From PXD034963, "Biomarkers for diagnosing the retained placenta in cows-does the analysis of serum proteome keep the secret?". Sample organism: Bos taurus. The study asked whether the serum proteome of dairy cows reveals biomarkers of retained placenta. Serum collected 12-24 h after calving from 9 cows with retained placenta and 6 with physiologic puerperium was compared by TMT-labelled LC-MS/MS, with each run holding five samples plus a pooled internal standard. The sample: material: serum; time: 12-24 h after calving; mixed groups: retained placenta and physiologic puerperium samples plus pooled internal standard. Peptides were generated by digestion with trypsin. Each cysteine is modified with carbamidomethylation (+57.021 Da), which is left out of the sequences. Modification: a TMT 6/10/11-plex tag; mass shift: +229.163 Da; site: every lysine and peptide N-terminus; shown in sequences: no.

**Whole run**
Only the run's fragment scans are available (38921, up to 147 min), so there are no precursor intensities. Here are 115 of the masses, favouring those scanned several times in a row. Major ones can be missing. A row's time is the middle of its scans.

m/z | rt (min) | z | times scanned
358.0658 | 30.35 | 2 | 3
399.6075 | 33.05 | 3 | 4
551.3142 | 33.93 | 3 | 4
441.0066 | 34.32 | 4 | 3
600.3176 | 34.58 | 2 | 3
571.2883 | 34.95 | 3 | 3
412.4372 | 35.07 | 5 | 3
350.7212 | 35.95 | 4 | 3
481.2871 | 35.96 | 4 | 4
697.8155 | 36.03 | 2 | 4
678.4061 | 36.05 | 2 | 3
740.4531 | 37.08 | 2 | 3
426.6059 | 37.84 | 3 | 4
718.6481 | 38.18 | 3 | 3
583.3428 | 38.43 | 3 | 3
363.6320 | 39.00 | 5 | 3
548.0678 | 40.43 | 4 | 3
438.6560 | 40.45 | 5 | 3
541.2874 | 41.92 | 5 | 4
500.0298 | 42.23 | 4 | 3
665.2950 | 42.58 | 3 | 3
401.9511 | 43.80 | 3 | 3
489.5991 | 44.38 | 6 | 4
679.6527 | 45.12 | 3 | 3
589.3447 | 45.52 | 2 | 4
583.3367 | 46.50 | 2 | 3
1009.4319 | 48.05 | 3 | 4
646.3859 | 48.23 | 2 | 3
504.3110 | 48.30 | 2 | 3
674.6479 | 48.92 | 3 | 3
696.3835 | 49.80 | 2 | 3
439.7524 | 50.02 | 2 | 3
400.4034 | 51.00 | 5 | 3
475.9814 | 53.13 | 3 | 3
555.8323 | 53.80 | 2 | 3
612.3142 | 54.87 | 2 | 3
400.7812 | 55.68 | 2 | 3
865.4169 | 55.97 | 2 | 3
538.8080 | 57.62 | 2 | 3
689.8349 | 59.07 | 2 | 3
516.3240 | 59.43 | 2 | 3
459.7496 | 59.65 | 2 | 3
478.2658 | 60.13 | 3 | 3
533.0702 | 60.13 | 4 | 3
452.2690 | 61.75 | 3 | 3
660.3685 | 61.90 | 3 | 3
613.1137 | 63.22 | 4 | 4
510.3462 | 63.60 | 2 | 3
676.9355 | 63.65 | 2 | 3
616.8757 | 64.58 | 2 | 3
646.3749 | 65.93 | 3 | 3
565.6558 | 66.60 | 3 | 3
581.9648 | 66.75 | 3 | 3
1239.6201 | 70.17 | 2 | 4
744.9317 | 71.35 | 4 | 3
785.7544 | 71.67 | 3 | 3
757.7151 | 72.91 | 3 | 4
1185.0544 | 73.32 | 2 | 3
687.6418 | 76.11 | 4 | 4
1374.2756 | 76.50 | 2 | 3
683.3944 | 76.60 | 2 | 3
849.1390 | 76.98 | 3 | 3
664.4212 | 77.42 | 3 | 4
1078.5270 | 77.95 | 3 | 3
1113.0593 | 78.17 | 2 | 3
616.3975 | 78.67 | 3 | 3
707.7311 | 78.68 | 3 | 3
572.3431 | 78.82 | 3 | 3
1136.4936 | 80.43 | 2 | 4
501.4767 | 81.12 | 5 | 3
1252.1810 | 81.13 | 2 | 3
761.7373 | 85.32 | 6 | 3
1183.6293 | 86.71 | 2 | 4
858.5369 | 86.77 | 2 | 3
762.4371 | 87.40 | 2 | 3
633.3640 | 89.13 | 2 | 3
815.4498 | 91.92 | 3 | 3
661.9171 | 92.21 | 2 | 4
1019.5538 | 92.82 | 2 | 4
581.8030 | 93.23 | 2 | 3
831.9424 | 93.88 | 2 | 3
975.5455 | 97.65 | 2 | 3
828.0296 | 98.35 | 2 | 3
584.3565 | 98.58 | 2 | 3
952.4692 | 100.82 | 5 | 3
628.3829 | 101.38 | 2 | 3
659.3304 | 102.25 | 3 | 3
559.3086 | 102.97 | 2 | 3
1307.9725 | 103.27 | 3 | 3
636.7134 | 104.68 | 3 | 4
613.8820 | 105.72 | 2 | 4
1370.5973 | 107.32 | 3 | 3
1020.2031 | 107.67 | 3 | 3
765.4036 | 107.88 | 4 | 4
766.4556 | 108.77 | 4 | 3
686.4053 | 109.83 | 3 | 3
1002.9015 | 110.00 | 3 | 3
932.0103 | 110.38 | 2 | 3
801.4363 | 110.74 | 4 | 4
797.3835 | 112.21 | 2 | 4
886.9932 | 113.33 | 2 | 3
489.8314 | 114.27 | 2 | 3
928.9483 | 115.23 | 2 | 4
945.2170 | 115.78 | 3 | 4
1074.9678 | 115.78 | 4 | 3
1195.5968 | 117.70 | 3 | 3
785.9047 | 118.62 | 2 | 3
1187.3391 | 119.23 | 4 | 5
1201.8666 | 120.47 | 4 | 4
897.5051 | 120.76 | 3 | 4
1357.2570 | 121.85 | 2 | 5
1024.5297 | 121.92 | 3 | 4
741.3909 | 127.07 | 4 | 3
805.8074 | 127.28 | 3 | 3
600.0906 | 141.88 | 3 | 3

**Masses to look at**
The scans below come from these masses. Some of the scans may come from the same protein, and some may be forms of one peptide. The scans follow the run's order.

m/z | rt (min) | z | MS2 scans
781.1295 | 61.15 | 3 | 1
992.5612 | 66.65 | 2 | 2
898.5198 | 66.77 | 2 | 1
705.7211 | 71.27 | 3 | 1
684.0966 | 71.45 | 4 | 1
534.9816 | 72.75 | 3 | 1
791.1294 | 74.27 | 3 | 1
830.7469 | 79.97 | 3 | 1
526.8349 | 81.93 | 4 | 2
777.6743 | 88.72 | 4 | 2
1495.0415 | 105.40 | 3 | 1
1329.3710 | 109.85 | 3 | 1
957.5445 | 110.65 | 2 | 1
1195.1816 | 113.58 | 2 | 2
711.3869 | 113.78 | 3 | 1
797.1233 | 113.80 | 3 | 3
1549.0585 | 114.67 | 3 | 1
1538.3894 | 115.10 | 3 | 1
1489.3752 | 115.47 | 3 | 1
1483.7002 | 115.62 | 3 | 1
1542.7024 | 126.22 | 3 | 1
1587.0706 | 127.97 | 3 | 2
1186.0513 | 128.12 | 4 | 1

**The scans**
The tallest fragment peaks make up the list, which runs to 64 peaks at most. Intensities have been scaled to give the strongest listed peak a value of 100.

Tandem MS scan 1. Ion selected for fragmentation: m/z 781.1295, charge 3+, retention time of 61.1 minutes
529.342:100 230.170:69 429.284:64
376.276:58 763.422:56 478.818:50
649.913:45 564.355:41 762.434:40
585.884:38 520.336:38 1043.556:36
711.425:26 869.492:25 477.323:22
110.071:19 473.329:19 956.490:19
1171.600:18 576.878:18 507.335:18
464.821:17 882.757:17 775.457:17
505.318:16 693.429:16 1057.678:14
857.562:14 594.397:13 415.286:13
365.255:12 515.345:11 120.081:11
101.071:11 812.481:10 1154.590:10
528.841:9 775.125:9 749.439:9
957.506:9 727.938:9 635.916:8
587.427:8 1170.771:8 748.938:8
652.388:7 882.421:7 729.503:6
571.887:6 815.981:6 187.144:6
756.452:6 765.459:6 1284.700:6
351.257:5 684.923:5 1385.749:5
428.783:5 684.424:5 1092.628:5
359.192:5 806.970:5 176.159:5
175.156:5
Match: KAAQVTIQSSGTFSTK
How sure: very high
Protein: Alpha-2-macroglobulin (A2M, Q7SIH1)
Identified fragments: imm. Q at 101.071, imm. F at 120.081, whole tag at 230.170, b3(2+) at 365.255, y1 at 376.276, b4(2+) at 429.284, y2 at 477.323, b5(2+) at 478.818, b6-18(2+) at 520.336, b6(2+) at 529.342, y3 at 564.355, b7-18(2+) at 576.878, b7(2+) at 585.884, b1 at 587.427, b8(2+) at 649.913, b9-18(2+) at 684.424, b9-18(2+) 13C at 684.923, b9(2+) at 693.429, y4 at 711.425, b10-18(2+) at 727.938, b3 at 729.503, b11-18(2+) at 756.452, b11(2+) at 765.459, prec-18(3+) at 775.125, prec-17(3+) at 775.457, b12-18(2+) at 806.970, b12(2+) at 815.981, b4 at 857.562, y6 at 869.492, y8 at 1043.556, b6 at 1057.678, y9-17 at 1154.590, b7 at 1170.771, y10 at 1284.700, y11 at 1385.749

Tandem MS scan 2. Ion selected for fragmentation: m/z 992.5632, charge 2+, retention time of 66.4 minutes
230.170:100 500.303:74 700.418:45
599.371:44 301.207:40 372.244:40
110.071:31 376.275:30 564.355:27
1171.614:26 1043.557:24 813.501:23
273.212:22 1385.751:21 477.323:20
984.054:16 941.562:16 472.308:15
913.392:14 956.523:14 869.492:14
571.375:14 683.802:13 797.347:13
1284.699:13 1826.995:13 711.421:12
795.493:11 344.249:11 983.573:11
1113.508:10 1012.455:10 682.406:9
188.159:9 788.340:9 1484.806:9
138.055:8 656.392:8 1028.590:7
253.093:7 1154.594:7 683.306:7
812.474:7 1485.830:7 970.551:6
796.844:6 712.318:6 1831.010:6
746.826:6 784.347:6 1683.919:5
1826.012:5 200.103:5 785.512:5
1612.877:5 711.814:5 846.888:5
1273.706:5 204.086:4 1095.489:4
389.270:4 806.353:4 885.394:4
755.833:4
Compared with scan 1, the neutral mass is about 357.25 Da lighter. Recurring here: that scan's y1, y2, y3, y4, y6, y8, y10 and y11. Moved by the same mass: scan 1's b3 to 372.244 (b2 here), b4 to 500.303 (b3 here), b6 to 700.418 (b5 here), b7 to 813.501 (b6 here).
Match: AAQVTIQSSGTFSTK
How sure: very high
Protein: Alpha-2-macroglobulin (A2M, Q7SIH1)
Identified fragments: int. AQ at 200.103, whole tag at 230.170, a1 at 273.212, b1 at 301.207, a2 at 344.249, b2 at 372.244, y1 at 376.275, a3 at 472.308, y2 at 477.323, b3 at 500.303, y3 at 564.355, a4 at 571.375, b4 at 599.371, b5-18 at 682.406, b5 at 700.418, y4 at 711.421, a6 at 785.512, b6-18 at 795.493, y5 at 812.474, b6 at 813.501, y6 at 869.492, b7 at 941.562, y7 at 956.523, prec-17(2+) at 984.054, b8 at 1028.590, y8 at 1043.557, y9-17 at 1154.594, y9 at 1171.614, y10 at 1284.699, y11 at 1385.751, y12 at 1484.806, y13 at 1612.877, y14 at 1683.919

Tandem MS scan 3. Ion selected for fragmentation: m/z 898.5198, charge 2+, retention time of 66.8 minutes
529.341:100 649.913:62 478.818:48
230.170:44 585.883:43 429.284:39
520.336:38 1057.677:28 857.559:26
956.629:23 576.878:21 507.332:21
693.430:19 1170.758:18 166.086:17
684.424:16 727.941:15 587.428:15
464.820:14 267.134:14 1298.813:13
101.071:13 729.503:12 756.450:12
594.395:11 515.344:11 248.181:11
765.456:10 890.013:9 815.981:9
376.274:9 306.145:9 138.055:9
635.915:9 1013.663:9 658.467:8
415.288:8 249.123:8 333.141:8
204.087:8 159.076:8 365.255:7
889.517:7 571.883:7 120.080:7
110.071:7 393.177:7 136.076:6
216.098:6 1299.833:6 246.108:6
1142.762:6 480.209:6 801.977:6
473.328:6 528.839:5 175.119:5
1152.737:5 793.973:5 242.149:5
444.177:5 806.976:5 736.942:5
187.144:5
Relative to scan 1, this peptide measures about 545.34 Da lighter. Shared peaks include scan 1's b6, b6(2+), b7, b7(2+), b8(2+), b9(2+), b11(2+) and b12(2+). Shifted by that mass: that scan's y4 to 166.086 (y1 here).
Match: KAAQVTIQSSGTF
How sure: very high
Protein: Alpha-2-macroglobulin (A2M, Q7SIH1)
Identified fragments: imm. Q at 101.071, imm. F at 120.080, int. GT at 159.076, y1 at 166.086, int. QS at 216.098, whole tag at 230.170, int. IQ at 242.149, int. SGT at 246.108, y2-18 at 249.123, y2 at 267.134, y3-18 at 306.145, int. SSGT at 333.141, y4-18 at 393.177, y5-18 at 480.209, b6-18(2+) at 520.336, b6(2+) at 529.341, b7-18(2+) at 576.878, b7(2+) at 585.883, b1 at 587.428, b8(2+) at 649.913, b2 at 658.467, b9-18(2+) at 684.424, b9(2+) at 693.430, b10-18(2+) at 727.941, b3 at 729.503, b10(2+) at 736.942, b11-18(2+) at 756.450, b11(2+) at 765.456, b12-18(2+) at 806.976, b12(2+) at 815.981, b4 at 857.559, prec-18(2+) at 889.517, prec-17(2+) at 890.013, b5 at 956.629, b6 at 1057.677, a7 at 1142.762, b7 at 1170.758, b8 at 1298.813

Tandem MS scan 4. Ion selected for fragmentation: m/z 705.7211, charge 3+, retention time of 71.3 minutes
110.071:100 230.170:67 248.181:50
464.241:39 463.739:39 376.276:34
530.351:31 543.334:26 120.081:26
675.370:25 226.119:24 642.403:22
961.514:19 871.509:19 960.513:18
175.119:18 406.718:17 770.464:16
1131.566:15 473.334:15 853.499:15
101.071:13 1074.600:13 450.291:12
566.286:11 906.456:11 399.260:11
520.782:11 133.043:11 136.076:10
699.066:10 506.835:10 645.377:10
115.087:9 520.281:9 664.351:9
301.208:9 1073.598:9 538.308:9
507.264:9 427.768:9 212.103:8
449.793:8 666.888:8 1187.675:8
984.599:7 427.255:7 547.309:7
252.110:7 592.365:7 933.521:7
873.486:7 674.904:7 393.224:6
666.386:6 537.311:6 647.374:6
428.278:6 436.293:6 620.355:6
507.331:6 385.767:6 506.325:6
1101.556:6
Match: ALEVQTLPQTCDGPK
How sure: very high
Protein: Alpha-2-macroglobulin (A2M, Q7SIH1)
Identified fragments: imm. Q at 101.071, imm. C(cam) at 133.043, whole tag at 230.170, b1 at 301.208, y1 at 376.276, y2 at 473.334, y3 at 530.351, b3 at 543.334, y8(2+) at 566.286, b4 at 642.403, y4 at 645.377, y10-18(2+) at 664.351, b5 at 770.464, b6-18 at 853.499, b6 at 871.509, y6 at 906.456, b7 at 984.599, y8 at 1131.566

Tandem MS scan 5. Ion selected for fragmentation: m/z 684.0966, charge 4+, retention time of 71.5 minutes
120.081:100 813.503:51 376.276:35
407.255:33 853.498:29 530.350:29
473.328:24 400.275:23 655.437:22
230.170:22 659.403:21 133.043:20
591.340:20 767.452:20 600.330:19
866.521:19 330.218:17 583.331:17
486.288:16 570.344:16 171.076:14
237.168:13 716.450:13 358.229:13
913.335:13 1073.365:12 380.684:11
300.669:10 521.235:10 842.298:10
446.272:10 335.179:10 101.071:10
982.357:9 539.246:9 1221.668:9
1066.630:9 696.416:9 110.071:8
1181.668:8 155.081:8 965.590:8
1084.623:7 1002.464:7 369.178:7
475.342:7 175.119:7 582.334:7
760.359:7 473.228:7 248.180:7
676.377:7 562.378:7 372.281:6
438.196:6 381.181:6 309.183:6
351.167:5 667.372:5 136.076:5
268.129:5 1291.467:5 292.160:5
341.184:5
Match: QQNCQGGFSSTQDTVVALHALSR
How sure: very high
Protein: Alpha-2-macroglobulin (A2M, Q7SIH1)
Identified fragments: imm. Q at 101.071, imm. H at 110.071, imm. F at 120.081, imm. C(cam) at 133.043, y1 at 175.119, whole tag at 230.170, b1 at 358.229, y4 at 446.272, b2 at 486.288, y11-18(2+) at 582.334, y5 at 583.331, y11(2+) at 591.340, b3 at 600.330, y6 at 696.416, b4 at 760.359, y7 at 767.452, y8 at 866.521, y9 at 965.590, b7 at 1002.464, y10 at 1066.630, y11 at 1181.668

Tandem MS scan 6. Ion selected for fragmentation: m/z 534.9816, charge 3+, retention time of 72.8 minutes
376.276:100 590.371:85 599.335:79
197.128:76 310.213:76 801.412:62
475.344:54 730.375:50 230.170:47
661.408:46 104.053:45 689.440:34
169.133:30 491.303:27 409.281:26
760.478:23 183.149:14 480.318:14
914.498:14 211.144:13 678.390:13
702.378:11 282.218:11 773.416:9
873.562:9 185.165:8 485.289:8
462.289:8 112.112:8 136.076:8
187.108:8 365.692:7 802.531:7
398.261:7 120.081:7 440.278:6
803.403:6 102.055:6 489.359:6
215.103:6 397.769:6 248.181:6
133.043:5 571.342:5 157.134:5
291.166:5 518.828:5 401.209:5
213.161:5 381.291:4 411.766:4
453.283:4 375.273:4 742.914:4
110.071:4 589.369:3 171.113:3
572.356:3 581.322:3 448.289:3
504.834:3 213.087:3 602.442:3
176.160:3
Match: PASNMAIVDVK
How sure: very high
Protein: Alpha-2-macroglobulin (A2M, Q7SIH1)
Identified fragments: imm. M at 104.053, int. IV-28 at 185.165, int. VD-28 at 187.108, int. IV at 213.161, int. VD at 215.103, whole tag at 230.170, y1 at 376.276, b2 at 398.261, y2 at 475.344, b3 at 485.289, a4 at 571.342, y3-18 at 572.356, b4-18 at 581.322, y3 at 590.371, b4 at 599.335, y4 at 689.440, a5 at 702.378, b5 at 730.375, a6 at 773.416, b6 at 801.412, y5 at 802.531, y6 at 873.562, b7 at 914.498

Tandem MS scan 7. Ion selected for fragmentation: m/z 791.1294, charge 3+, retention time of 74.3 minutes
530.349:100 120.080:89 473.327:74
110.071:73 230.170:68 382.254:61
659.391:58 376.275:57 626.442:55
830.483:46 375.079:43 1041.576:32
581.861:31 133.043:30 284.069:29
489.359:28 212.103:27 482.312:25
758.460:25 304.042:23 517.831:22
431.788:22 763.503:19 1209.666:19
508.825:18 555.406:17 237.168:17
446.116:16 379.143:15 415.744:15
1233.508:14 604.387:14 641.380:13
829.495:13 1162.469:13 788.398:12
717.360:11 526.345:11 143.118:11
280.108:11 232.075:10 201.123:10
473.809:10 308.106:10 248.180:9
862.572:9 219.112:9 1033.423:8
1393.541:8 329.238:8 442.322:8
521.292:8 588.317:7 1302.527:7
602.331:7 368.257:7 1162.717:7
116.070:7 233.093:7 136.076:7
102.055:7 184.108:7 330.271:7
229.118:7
Match: VILAHVTAQPAPNPEDLK
How sure: very high
Protein: Alpha-2-macroglobulin (A2M, Q7SIH1)
Identified fragments: imm. E at 102.055, imm. H at 110.071, int. PN-28 at 184.108, int. VT at 201.123, int. PN at 212.103, int. DL at 229.118, whole tag at 230.170, b1 at 329.238, y1 at 376.275, b5(2+) at 382.254, y5(2+) at 415.744, b6(2+) at 431.788, b2 at 442.322, b7(2+) at 482.312, y2 at 489.359, b8-18(2+) at 508.825, b8(2+) at 517.831, y7(2+) at 521.292, b3 at 555.406, b9(2+) at 581.861, y3 at 604.387, b4 at 626.442, b5 at 763.503, y5 at 830.483, b6 at 862.572, y7 at 1041.576, b9 at 1162.717, y9 at 1209.666

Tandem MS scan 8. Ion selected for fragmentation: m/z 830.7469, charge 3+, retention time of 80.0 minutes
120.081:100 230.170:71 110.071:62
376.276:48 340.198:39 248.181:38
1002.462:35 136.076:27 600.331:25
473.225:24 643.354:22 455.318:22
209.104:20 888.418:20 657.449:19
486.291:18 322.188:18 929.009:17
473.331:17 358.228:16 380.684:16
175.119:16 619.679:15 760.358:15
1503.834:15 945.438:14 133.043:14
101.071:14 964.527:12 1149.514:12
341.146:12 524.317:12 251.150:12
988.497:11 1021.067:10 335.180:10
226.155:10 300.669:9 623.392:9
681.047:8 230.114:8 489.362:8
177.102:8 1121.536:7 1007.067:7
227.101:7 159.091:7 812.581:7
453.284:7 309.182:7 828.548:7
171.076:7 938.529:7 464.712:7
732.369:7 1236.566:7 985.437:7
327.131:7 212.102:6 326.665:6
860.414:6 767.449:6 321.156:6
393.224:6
Against scan 5, this peptide measures about 243.14 Da lighter. Recurring here: scan 5's b1, b2, b3, b4 and b7. Moved by the same mass: that scan's y5 to 340.198 (y3 here), y6 to 453.284 (y4 here), y7 to 524.317 (y5 here), y8 to 623.392 (y6 here), y11 to 938.529 (y9 here).
Match: QQNCQGGFSSTQDTVVALHAL
How sure: very high
Protein: Alpha-2-macroglobulin (A2M, Q7SIH1)
Identified fragments: imm. Q at 101.071, imm. H at 110.071, imm. F at 120.081, imm. C(cam) at 133.043, whole tag at 230.170, y3-18 at 322.188, y3 at 340.198, b1 at 358.228, int. ALHA at 393.224, y4 at 453.284, b2 at 486.291, y5 at 524.317, b3 at 600.331, y6 at 623.392, a4 at 732.369, b4 at 760.358, b5 at 888.418, y9 at 938.529, b6 at 945.438, b7-17 at 985.437, b7 at 1002.462, a8 at 1121.536, b8 at 1149.514, b9 at 1236.566

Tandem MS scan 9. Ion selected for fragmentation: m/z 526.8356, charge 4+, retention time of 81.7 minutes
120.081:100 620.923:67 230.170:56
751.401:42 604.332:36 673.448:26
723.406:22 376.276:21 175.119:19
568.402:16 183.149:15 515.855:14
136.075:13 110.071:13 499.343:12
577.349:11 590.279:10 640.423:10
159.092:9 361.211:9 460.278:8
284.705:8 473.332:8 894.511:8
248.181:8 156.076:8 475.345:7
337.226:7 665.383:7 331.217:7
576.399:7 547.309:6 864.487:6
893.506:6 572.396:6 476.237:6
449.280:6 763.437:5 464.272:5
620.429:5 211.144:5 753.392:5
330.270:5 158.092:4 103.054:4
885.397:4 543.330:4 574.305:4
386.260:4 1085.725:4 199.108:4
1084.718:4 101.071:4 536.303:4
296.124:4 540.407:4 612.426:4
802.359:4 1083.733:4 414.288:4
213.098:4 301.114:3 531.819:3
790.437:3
Match: MVSGFIPLKPTVK
How sure: very high
Protein: Alpha-2-macroglobulin (A2M, Q7SIH1)
Identified fragments: imm. F at 120.081, int. IP-28 at 183.149, int. PT at 199.108, int. IP at 211.144, whole tag at 230.170, y4(2+) at 337.226, b1 at 361.211, y1 at 376.276, y7(3+) at 414.288, b2 at 460.278, y2 at 475.345, y5(2+) at 515.855, b3 at 547.309, int. PLK at 568.402, y6(2+) at 572.396, b4 at 604.332, y7(2+) at 620.923, y4 at 673.448, a5 at 723.406, b5 at 751.401, b6 at 864.487

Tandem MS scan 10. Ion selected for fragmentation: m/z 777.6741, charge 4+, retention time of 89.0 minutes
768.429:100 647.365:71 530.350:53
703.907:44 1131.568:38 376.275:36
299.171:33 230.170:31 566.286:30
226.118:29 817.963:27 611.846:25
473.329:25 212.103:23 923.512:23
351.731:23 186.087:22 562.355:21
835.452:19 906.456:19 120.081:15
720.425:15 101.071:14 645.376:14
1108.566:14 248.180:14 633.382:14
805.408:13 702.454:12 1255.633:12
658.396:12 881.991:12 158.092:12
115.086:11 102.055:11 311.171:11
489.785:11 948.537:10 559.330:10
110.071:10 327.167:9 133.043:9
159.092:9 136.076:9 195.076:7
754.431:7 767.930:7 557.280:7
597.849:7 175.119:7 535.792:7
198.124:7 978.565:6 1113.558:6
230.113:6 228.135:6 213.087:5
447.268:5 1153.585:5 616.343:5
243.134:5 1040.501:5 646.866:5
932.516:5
Relative to scan 4, this peptide measures about 992.53 Da heavier. Recurring here: that scan's y1, y2, y3, y4, y6, y8 and y8(2+).
Match: KDEFPFALEVQTLPQTCDGPK
How sure: very high
Protein: Alpha-2-macroglobulin (A2M, Q7SIH1)
Identified fragments: imm. Q at 101.071, imm. E at 102.055, imm. F at 120.081, imm. C(cam) at 133.043, int. PQ-28 at 198.124, int. QT-18 at 212.103, int. PQ at 226.118, int. VQ at 228.135, int. QT at 230.113, whole tag at 230.170, int. LE at 243.134, int. PQT at 327.167, b2(2+) at 351.731, y1 at 376.275, y2 at 473.329, b4(2+) at 489.785, y3 at 530.350, y8-18(2+) at 557.280, y8(2+) at 566.286, b6(2+) at 611.846, y4 at 645.376, b7(2+) at 647.365, b2 at 702.454, b8(2+) at 703.907, b9(2+) at 768.429, y5 at 805.408, b10(2+) at 817.963, b11(2+) at 881.991, y6 at 906.456, b12-18(2+) at 923.512, b12(2+) at 932.516, b4 at 978.565, y8-18 at 1113.558, y8 at 1131.568

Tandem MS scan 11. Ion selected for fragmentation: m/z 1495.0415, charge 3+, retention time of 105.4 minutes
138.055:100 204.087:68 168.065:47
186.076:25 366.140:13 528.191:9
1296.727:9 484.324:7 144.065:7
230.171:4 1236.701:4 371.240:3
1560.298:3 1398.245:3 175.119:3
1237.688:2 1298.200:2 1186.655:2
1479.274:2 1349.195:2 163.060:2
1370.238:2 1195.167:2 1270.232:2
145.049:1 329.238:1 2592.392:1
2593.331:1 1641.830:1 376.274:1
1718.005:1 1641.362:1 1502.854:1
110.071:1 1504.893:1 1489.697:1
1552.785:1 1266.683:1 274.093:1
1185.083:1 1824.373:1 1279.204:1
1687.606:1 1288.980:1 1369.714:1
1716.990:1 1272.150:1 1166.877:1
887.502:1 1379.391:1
Match: VTNETLTLTFTVLQDIPVR with an N-glycan of about 2093 Da, composition not settled, taking the precursor as the M+1 isotope peak
How sure: high
Protein: Alpha-2-macroglobulin (A2M, Q7SIH1)
Identified fragments: oxonium HexNAc fragment at 138.055, oxonium HexNAc fragment at 144.065, oxonium HexNAc-2H2O at 168.065, y1 at 175.119, oxonium HexNAc-H2O at 186.076, oxonium HexNAc at 204.087, whole tag at 230.171, b1 at 329.238, oxonium HexHexNAc at 366.140, y3 at 371.240, y4 at 484.324, oxonium Hex2HexNAc at 528.191, b6 at 887.502, Y1(2+) at 1296.727, Y3(2+) at 1479.274, y13 at 1502.854, y15 at 1716.990, y15 13C at 1718.005

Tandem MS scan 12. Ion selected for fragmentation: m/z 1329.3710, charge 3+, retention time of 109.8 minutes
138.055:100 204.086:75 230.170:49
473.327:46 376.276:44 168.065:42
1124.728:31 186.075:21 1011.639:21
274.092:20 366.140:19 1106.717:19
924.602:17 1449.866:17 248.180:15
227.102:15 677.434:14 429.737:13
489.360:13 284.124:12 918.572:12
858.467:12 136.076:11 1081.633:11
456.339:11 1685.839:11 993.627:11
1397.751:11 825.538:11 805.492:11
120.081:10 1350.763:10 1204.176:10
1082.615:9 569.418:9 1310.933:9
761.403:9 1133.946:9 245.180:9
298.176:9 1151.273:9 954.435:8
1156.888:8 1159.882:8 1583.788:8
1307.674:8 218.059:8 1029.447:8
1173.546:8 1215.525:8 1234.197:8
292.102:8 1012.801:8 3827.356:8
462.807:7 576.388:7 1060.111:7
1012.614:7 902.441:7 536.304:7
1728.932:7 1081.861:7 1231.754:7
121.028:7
Match: LLLQQVSLPEVPGEYSMSVTGEGCVYLQTSLK via the M+2 peak
How sure: high
Protein: Alpha-2-macroglobulin (A2M, Q7SIH1)
Identified fragments: imm. Y at 136.076, whole tag at 230.170, y2(2+) at 245.180, int. PGE at 284.124, int. SLP at 298.176, y1 at 376.276, b2 at 456.339, y2 at 489.360, b3 at 569.418, y3 at 576.388, y4 at 677.434, y5 at 805.492, b5 at 825.538, y6 at 918.572, b6 at 924.602, b7-18 at 993.627, b7 at 1011.639, y7 at 1081.633, b8-18 at 1106.717, b8 at 1124.728, y10 at 1397.751, b11 at 1449.866, y12 at 1583.788

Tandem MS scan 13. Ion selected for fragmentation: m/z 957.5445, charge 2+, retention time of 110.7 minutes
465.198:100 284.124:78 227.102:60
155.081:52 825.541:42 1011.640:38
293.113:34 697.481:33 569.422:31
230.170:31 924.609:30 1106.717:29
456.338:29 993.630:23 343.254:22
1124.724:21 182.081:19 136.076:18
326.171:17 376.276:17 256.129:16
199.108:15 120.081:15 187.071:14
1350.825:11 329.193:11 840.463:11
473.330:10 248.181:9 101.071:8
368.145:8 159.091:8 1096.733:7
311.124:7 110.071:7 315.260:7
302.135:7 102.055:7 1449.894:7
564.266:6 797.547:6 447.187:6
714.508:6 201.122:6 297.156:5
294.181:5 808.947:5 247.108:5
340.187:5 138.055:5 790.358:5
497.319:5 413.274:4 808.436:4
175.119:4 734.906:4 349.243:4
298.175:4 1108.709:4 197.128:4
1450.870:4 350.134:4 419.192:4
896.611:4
Match: LLLQQVSLPEVPGEY
How sure: very high
Protein: Alpha-2-macroglobulin (A2M, Q7SIH1)
Identified fragments: imm. Q at 101.071, imm. E at 102.055, imm. Y at 136.076, int. PG at 155.081, y1 at 182.081, int. GE at 187.071, int. VP at 197.128, int. PE-28 at 199.108, int. SL at 201.122, int. PE at 227.102, whole tag at 230.170, int. PGE at 284.124, y2-18 at 293.113, int. SLP at 298.175, y2 at 311.124, a1 at 315.260, int. PEV at 326.171, int. LPE at 340.187, b1 at 343.254, y3-18 at 350.134, y3 at 368.145, y4-18 at 447.187, b2 at 456.338, y4 at 465.198, y5 at 564.266, b3 at 569.422, b4 at 697.481, y7 at 790.358, a5 at 797.547, b5 at 825.541, a6 at 896.611, b6 at 924.609, b7-18 at 993.630, b7 at 1011.640, a8 at 1096.733, b8-18 at 1106.717, b8 at 1124.724, b10 at 1350.825, b11 at 1449.894

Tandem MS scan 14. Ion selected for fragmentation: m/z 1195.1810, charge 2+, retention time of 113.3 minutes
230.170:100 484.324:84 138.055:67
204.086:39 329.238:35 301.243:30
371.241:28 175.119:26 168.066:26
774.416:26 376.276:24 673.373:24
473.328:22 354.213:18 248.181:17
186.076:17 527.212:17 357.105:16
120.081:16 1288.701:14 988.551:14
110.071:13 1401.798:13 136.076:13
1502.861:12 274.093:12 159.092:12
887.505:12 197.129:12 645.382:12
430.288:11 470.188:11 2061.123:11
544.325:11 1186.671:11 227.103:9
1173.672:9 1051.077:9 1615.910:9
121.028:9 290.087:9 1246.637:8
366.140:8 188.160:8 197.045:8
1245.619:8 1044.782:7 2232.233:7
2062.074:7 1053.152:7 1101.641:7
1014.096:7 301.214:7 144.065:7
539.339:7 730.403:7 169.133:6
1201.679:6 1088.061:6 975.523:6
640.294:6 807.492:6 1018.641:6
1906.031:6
Match: VTNETLTLTFTVLQDIPVR
How sure: very high
Protein: Alpha-2-macroglobulin (A2M, Q7SIH1)
Identified fragments: imm. F at 120.081, int. PV-28 at 169.133, y1 at 175.119, int. PV at 197.129, whole tag at 230.170, a1 at 301.243, b1 at 329.238, y3-17 at 354.213, y3 at 371.241, b2 at 430.288, y4 at 484.324, b3 at 544.325, b4 at 673.373, b5 at 774.416, b6 at 887.505, b7 at 988.551, b8 at 1101.641, prec-17(2+) at 1186.671, y12 at 1401.798, y13 at 1502.861, b15 at 1906.031, y18 at 2061.123

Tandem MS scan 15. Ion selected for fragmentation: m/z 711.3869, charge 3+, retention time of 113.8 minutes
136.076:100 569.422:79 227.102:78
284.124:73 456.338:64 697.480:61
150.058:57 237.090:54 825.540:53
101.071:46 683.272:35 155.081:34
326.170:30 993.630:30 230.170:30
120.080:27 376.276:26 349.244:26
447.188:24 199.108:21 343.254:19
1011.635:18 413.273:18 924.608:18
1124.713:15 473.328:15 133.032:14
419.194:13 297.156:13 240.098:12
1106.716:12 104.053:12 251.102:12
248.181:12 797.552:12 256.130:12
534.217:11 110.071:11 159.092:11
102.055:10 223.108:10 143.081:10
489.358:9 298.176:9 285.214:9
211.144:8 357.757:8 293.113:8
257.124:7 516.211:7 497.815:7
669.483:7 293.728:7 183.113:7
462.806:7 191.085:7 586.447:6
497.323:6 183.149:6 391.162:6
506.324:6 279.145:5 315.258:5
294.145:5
Relative to scan 13, this peptide measures about 218.06 Da heavier. Recurring here: that scan's b1, b2, b3, b4, b5, b6 and b7. Shifted by that mass: that scan's y4 to 683.272 (y6 here).
Match: LLLQQVSLPEVPGEYSM
How sure: very high
Protein: Alpha-2-macroglobulin (A2M, Q7SIH1)
Identified fragments: imm. Q at 101.071, imm. E at 102.055, imm. M at 104.053, imm. Y at 136.076, y1 at 150.058, int. PG at 155.081, int. LP-28 at 183.149, int. PE-28 at 199.108, int. LP at 211.144, int. YS-28 at 223.108, int. PE at 227.102, whole tag at 230.170, y2 at 237.090, int. YS at 251.102, int. QQ at 257.124, int. PGE at 284.124, int. EY at 293.113, int. SLP at 298.176, a1 at 315.258, int. PEV at 326.170, b1 at 343.254, int. PGEY at 447.188, b2 at 456.338, int. PGEYS at 534.217, b3 at 569.422, a4 at 669.483, y6 at 683.272, b4 at 697.480, b5 at 825.540, b6 at 924.608, b7-18 at 993.630, b7 at 1011.635, b8-18 at 1106.716

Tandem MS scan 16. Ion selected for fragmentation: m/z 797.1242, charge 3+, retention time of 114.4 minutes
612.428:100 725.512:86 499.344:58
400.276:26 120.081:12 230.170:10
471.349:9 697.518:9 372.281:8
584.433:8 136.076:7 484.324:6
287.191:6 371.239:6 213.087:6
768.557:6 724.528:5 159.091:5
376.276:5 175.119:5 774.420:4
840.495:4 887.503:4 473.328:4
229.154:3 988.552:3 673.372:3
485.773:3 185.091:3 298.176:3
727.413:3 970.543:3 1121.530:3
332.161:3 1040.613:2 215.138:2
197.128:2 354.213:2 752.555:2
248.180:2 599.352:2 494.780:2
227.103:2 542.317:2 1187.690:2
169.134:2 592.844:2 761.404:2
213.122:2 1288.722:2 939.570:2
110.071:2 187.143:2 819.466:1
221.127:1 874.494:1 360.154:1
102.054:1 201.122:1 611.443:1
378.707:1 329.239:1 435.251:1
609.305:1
Same neutral mass as scan 14, in a different charge state. The peaks in common include that scan's b1, b4, b5, b6, b7, y1, y3 and y4.
Match: VTNETLTLTFTVLQDIPVR
How sure: high
Protein: Alpha-2-macroglobulin (A2M, Q7SIH1)
Identified fragments: imm. E at 102.054, imm. F at 120.081, y1 at 175.119, whole tag at 230.170, b1 at 329.239, y3-17 at 354.213, y3 at 371.239, y4 at 484.324, y5 at 599.352, b4 at 673.372, y6 at 727.413, b5 at 774.420, y7 at 840.495, b6 at 887.503, y8 at 939.570, b7-18 at 970.543, b7 at 988.552, y9 at 1040.613, y10 at 1187.690, y11 at 1288.722

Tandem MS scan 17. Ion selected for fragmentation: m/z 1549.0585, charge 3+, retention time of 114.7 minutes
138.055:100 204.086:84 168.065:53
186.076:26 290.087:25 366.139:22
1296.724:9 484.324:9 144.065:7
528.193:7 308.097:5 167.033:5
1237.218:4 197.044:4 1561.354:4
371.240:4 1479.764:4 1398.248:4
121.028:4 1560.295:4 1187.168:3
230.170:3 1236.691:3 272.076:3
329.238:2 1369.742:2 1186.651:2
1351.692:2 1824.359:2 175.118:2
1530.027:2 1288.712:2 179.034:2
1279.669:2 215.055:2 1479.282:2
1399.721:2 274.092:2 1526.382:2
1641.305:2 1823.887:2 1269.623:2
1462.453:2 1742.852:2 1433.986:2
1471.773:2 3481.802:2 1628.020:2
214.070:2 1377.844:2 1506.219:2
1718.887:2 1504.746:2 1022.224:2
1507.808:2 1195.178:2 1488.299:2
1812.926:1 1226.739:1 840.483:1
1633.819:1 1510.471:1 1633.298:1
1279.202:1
Match: VTNETLTLTFTVLQDIPVR carrying about 2254 Da of N-glycan of unsettled composition, taking the precursor as the M+2 isotope peak
How sure: high
Protein: Alpha-2-macroglobulin (A2M, Q7SIH1)
Identified fragments: oxonium HexNAc fragment at 138.055, oxonium HexNAc fragment at 144.065, oxonium HexNAc-2H2O at 168.065, y1 at 175.118, oxonium HexNAc-H2O at 186.076, oxonium HexNAc at 204.086, whole tag at 230.170, oxonium NeuGc-H2O at 290.087, oxonium NeuGc at 308.097, b1 at 329.238, oxonium HexHexNAc at 366.139, y3 at 371.240, y4 at 484.324, oxonium Hex2HexNAc at 528.193, y7 at 840.483, Y0(2+) at 1195.178, y11 at 1288.712, Y1(2+) at 1296.724, Y2(2+) at 1398.248, Y3(2+) at 1479.282, Y4(2+) at 1560.295

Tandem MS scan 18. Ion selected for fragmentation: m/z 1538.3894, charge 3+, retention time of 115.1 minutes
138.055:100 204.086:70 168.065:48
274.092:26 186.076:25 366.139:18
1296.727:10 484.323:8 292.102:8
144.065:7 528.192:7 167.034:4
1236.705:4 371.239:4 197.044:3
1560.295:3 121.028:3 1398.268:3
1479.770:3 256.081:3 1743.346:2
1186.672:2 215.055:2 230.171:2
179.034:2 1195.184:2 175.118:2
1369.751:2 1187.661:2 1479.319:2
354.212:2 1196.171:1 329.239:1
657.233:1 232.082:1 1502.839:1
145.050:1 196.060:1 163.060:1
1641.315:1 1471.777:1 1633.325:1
Match: VTN(HexNAc4Hex6Fuc1NeuAc1)ETLTLTFTVLQDIPVR via the M+2 peak
How sure: high
Protein: Alpha-2-macroglobulin (A2M, Q7SIH1)
Identified fragments: oxonium HexNAc fragment at 138.055, oxonium HexNAc fragment at 144.065, oxonium HexNAc-2H2O at 168.065, y1 at 175.118, oxonium HexNAc-H2O at 186.076, oxonium HexNAc at 204.086, whole tag at 230.171, oxonium NeuAc-H2O at 274.092, oxonium NeuAc at 292.102, b1 at 329.239, y3-17 at 354.212, oxonium HexHexNAc at 366.139, y3 at 371.239, y4 at 484.323, oxonium Hex2HexNAc at 528.192, oxonium HexHexNAcNeuAc at 657.233, y10 at 1187.661, Y0(2+) at 1195.184, Y1(2+) at 1296.727, Y1+Fuc(2+) at 1369.751, Y2(2+) at 1398.268, y13 at 1502.839, Y4(2+) at 1560.295

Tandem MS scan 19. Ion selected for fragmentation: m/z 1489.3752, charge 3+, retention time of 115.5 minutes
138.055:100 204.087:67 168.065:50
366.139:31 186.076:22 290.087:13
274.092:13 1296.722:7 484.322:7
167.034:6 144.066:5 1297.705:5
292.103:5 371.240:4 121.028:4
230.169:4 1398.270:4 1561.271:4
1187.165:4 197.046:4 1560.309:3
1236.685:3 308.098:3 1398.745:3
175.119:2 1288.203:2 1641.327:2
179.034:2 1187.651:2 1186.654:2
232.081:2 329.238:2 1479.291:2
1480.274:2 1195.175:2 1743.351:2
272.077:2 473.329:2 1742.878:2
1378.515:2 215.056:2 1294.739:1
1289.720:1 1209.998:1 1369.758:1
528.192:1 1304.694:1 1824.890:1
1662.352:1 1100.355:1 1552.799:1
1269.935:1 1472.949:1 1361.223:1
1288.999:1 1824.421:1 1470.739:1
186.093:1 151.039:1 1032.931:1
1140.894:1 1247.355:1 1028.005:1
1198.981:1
Match: VTNETLTLTFTVLQDIPVR with an N-glycan of about 2077 Da, composition not settled
How sure: high
Protein: Alpha-2-macroglobulin (A2M, Q7SIH1)
Identified fragments: oxonium HexNAc fragment at 138.055, oxonium HexNAc fragment at 144.066, oxonium HexNAc-2H2O at 168.065, y1 at 175.119, oxonium HexNAc-H2O at 186.076, oxonium HexNAc at 204.087, whole tag at 230.169, b1 at 329.238, oxonium HexHexNAc at 366.139, y3 at 371.240, y4 at 484.322, oxonium Hex2HexNAc at 528.192, Y0(2+) at 1195.175, Y1(2+) at 1296.722, Y1+Fuc(2+) at 1369.758, Y2(2+) at 1398.270, Y3(2+) at 1479.291, Y4(2+) at 1560.309, Y5(2+) at 1641.327

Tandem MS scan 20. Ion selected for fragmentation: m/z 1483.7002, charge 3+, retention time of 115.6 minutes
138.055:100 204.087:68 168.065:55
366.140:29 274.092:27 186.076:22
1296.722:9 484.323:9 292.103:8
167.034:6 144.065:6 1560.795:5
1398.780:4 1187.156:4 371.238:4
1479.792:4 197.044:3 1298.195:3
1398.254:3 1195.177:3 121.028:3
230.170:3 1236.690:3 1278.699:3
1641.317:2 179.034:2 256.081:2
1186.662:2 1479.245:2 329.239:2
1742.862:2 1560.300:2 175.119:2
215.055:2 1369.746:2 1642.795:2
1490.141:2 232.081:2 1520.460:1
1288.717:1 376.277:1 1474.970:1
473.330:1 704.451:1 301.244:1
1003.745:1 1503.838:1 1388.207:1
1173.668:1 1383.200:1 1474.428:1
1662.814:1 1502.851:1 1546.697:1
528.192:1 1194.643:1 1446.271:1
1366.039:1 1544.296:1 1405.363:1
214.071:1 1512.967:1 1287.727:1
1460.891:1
Match: VTN(HexNAc4Hex5Fuc1NeuAc1)ETLTLTFTVLQDIPVR
How sure: high
Protein: Alpha-2-macroglobulin (A2M, Q7SIH1)
Identified fragments: oxonium HexNAc fragment at 138.055, oxonium HexNAc fragment at 144.065, oxonium HexNAc-2H2O at 168.065, y1 at 175.119, oxonium HexNAc-H2O at 186.076, oxonium HexNAc at 204.087, whole tag at 230.170, oxonium NeuAc-H2O at 274.092, oxonium NeuAc at 292.103, a1 at 301.244, b1 at 329.239, oxonium HexHexNAc at 366.140, y3 at 371.238, y4 at 484.323, oxonium Hex2HexNAc at 528.192, Y0(2+) at 1195.177, y11 at 1288.717, Y1(2+) at 1296.722, Y1+Fuc(2+) at 1369.746, Y2(2+) at 1398.254, y13 at 1502.851, Y4(2+) at 1560.300, Y4(2+) 13C at 1560.795, Y5(2+) at 1641.317

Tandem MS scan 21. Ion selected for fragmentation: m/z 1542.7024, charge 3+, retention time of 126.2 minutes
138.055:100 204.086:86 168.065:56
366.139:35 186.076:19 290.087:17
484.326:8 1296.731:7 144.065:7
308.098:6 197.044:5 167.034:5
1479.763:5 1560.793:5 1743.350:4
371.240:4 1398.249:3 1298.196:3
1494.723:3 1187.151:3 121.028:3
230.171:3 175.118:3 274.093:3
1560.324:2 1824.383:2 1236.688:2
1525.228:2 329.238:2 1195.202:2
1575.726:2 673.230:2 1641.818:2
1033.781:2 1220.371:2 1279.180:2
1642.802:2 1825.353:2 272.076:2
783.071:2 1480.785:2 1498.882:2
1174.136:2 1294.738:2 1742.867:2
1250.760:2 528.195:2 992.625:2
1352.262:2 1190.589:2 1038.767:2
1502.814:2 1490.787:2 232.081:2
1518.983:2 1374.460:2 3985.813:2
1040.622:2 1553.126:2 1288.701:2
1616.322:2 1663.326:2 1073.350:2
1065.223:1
Match: VTN(HexNAc4Hex5NeuGc2)ETLTLTFTVLQDIPVR
How sure: high
Protein: Alpha-2-macroglobulin (A2M, Q7SIH1)
Identified fragments: oxonium HexNAc fragment at 138.055, oxonium HexNAc fragment at 144.065, oxonium HexNAc-2H2O at 168.065, y1 at 175.118, oxonium HexNAc-H2O at 186.076, oxonium HexNAc at 204.086, whole tag at 230.171, oxonium NeuGc-H2O at 290.087, oxonium NeuGc at 308.098, b1 at 329.238, oxonium HexHexNAc at 366.139, y3 at 371.240, y4 at 484.326, oxonium Hex2HexNAc at 528.195, y9 at 1040.622, Y1(2+) at 1296.731, Y2(2+) at 1398.249, Y4(2+) at 1560.324

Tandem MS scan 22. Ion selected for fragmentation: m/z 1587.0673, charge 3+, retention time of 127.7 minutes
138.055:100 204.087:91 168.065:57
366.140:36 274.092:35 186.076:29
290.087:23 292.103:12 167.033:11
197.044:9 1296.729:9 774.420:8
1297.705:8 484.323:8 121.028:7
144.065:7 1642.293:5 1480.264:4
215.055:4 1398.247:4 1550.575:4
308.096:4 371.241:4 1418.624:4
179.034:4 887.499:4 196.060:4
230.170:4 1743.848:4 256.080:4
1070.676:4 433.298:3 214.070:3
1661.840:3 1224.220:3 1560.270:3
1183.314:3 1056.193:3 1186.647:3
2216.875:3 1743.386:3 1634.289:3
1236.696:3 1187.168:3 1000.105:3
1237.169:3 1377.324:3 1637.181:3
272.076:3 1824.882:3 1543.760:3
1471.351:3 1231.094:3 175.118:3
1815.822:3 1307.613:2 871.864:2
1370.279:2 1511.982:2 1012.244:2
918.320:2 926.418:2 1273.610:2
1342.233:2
Match: VTNETLTLTFTVLQDIPVR carrying about 2368 Da of N-glycan of unsettled composition, taking the precursor as the M+2 isotope peak
How sure: high
Protein: Alpha-2-macroglobulin (A2M, Q7SIH1)
Identified fragments: oxonium HexNAc fragment at 138.055, oxonium HexNAc fragment at 144.065, oxonium HexNAc-2H2O at 168.065, y1 at 175.118, oxonium HexNAc-H2O at 186.076, oxonium HexNAc at 204.087, whole tag at 230.170, oxonium NeuAc-H2O at 274.092, oxonium NeuAc at 292.103, oxonium HexHexNAc at 366.140, y3 at 371.241, y4 at 484.323, b5 at 774.420, b6 at 887.499, Y1(2+) at 1296.729, Y2(2+) at 1398.247

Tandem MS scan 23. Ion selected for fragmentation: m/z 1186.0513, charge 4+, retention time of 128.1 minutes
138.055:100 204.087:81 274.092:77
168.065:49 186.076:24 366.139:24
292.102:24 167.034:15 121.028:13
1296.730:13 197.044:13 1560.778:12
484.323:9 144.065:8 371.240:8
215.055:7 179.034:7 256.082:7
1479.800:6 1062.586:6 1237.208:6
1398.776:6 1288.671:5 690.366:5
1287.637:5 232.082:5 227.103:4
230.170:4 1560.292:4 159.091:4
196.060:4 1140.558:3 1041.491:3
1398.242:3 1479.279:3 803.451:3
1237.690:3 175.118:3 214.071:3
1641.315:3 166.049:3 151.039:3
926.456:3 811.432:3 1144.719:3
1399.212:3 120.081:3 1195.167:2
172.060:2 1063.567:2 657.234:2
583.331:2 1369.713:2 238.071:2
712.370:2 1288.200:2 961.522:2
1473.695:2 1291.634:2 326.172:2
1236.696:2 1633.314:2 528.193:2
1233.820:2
Match: no confident match

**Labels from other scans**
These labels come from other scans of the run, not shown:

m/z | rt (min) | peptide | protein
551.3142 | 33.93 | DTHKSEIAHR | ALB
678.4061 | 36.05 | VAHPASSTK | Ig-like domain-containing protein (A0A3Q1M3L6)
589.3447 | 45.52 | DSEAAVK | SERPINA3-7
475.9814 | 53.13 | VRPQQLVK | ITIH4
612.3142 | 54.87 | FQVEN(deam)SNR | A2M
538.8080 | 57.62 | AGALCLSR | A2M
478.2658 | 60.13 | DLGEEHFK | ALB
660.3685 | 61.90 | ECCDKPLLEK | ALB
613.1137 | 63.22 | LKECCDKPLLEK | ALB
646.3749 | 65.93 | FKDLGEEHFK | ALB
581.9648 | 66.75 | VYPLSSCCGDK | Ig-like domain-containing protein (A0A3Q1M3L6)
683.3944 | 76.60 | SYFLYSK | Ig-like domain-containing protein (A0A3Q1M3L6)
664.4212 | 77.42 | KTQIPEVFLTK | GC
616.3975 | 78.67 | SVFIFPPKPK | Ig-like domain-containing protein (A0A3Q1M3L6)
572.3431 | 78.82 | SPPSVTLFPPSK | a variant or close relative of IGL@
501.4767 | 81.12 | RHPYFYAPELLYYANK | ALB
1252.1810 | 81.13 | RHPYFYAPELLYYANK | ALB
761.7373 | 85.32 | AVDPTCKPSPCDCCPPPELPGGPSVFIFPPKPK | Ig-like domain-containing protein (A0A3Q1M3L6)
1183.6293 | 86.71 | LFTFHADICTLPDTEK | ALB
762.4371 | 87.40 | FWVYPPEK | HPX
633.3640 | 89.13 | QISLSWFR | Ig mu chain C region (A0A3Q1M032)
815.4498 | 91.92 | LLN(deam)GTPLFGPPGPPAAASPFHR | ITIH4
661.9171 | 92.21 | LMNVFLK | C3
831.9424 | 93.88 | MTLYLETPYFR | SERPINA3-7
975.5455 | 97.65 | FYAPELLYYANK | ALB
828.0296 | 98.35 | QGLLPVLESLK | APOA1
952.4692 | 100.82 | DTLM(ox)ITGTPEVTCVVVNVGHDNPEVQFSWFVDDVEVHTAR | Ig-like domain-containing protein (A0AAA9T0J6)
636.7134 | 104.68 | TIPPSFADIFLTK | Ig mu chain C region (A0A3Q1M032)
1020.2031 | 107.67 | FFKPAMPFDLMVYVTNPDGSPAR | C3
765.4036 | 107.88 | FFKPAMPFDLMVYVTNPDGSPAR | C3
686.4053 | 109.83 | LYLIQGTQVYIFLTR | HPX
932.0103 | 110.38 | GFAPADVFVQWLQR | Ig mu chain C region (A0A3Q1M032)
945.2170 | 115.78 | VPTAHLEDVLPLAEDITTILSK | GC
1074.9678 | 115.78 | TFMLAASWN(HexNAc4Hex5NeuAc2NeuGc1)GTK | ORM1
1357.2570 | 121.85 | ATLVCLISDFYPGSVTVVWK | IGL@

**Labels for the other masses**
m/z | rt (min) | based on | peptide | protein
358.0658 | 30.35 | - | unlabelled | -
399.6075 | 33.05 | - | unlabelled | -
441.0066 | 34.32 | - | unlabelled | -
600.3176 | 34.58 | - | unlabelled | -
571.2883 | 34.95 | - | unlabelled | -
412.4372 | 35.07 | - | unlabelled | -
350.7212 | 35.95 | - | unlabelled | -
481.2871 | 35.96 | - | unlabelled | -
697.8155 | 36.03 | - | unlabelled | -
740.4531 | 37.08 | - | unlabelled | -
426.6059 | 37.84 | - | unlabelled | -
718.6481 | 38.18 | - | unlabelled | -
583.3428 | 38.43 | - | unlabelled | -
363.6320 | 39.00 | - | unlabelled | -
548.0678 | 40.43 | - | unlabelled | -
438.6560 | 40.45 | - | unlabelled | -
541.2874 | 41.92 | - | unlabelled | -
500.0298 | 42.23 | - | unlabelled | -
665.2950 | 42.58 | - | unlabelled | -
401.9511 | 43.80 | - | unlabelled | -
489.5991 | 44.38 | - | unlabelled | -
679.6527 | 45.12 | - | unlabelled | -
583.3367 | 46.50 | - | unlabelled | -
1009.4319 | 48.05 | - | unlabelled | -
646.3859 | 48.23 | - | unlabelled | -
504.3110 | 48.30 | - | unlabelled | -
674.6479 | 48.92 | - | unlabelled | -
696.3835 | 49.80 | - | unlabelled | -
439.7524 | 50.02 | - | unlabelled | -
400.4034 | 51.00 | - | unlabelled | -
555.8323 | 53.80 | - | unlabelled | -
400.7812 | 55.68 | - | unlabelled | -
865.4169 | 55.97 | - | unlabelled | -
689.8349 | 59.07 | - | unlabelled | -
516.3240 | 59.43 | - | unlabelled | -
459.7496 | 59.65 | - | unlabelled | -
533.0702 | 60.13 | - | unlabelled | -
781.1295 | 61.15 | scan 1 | KAAQVTIQSSGTFSTK | A2M
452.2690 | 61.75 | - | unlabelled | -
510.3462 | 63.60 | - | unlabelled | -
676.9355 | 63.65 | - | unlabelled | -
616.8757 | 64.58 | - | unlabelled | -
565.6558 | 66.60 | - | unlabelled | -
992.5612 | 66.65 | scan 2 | AAQVTIQSSGTFSTK | A2M
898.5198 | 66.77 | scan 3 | KAAQVTIQSSGTF | A2M
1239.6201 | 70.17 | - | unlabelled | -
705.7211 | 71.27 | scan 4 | ALEVQTLPQTCDGPK | A2M
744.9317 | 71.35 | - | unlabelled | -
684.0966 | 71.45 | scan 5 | QQNCQGGFSSTQDTVVALHALSR | A2M
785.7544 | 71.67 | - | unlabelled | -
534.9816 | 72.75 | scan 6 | PASNMAIVDVK | A2M
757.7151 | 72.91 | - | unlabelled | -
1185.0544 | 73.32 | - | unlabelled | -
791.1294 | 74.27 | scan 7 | VILAHVTAQPAPNPEDLK | A2M
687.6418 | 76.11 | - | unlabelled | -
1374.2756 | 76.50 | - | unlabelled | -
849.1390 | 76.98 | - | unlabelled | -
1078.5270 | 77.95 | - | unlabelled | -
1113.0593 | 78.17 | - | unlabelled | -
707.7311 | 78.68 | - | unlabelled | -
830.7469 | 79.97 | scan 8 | QQNCQGGFSSTQDTVVALHAL | A2M
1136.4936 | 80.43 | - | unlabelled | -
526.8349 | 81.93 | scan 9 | MVSGFIPLKPTVK | A2M
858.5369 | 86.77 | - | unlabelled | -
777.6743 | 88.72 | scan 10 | KDEFPFALEVQTLPQTCDGPK | A2M
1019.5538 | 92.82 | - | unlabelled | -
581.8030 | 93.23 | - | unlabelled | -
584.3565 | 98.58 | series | likely a PEG-type polymer or detergent, in a series 44.026 Da apart in neutral mass | -
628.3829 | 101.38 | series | likely a PEG-type polymer or detergent, in a series 44.026 Da apart in neutral mass | -
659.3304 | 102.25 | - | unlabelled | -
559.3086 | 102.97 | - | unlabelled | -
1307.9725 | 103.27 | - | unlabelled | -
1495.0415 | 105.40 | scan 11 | VTNETLTLTFTVLQDIPVR, glycosylated (about 2093 Da of glycan, composition uncertain), taking the precursor as the M+1 isotope peak | A2M
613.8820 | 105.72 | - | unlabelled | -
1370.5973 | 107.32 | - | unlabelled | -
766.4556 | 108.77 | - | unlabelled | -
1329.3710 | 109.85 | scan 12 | LLLQQVSLPEVPGEYSMSVTGEGCVYLQTSLK via the M+2 peak | A2M
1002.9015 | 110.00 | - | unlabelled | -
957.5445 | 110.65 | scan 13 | LLLQQVSLPEVPGEY | A2M
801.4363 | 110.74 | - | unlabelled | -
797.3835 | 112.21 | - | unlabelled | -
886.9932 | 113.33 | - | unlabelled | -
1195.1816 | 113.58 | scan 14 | VTNETLTLTFTVLQDIPVR | A2M
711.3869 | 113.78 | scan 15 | LLLQQVSLPEVPGEYSM | A2M
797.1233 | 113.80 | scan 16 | VTNETLTLTFTVLQDIPVR | A2M
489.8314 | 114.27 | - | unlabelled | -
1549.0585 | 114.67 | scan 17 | VTNETLTLTFTVLQDIPVR with an N-glycan of about 2254 Da, composition not settled, taking the precursor as the M+2 isotope peak | A2M
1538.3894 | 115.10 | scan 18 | VTN(HexNAc4Hex6Fuc1NeuAc1)ETLTLTFTVLQDIPVR via the M+2 peak | A2M
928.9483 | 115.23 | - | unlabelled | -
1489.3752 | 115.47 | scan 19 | VTNETLTLTFTVLQDIPVR carrying about 2077 Da of N-glycan of unsettled composition | A2M
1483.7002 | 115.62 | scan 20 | VTN(HexNAc4Hex5Fuc1NeuAc1)ETLTLTFTVLQDIPVR | A2M
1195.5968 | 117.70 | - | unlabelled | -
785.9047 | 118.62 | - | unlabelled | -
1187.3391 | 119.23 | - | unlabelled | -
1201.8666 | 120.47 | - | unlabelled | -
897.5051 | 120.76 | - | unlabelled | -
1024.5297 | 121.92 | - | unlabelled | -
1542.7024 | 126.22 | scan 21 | VTN(HexNAc4Hex5NeuGc2)ETLTLTFTVLQDIPVR | A2M
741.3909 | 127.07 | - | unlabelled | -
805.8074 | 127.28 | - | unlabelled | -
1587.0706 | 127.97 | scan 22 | VTNETLTLTFTVLQDIPVR with an N-glycan of about 2368 Da, composition not settled, taking the precursor as the M+2 isotope peak | A2M
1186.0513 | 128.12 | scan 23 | unlabelled | -
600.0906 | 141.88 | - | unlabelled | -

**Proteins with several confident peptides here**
- Scans 1, 2, 3, 4, 5, 6, 7, 8, 9, 10, 11, 12, 13, 14, 15, 16, 17, 18, 19, 20, 21 and 22: 14 peptides of Alpha-2-macroglobulin (A2M, Q7SIH1). These scans cover residues 1249-1266, 1278-1300, 1311-1326, 1335-1366, 1373-1393, 1411-1434 and 1458-1476 of its 1510 residues.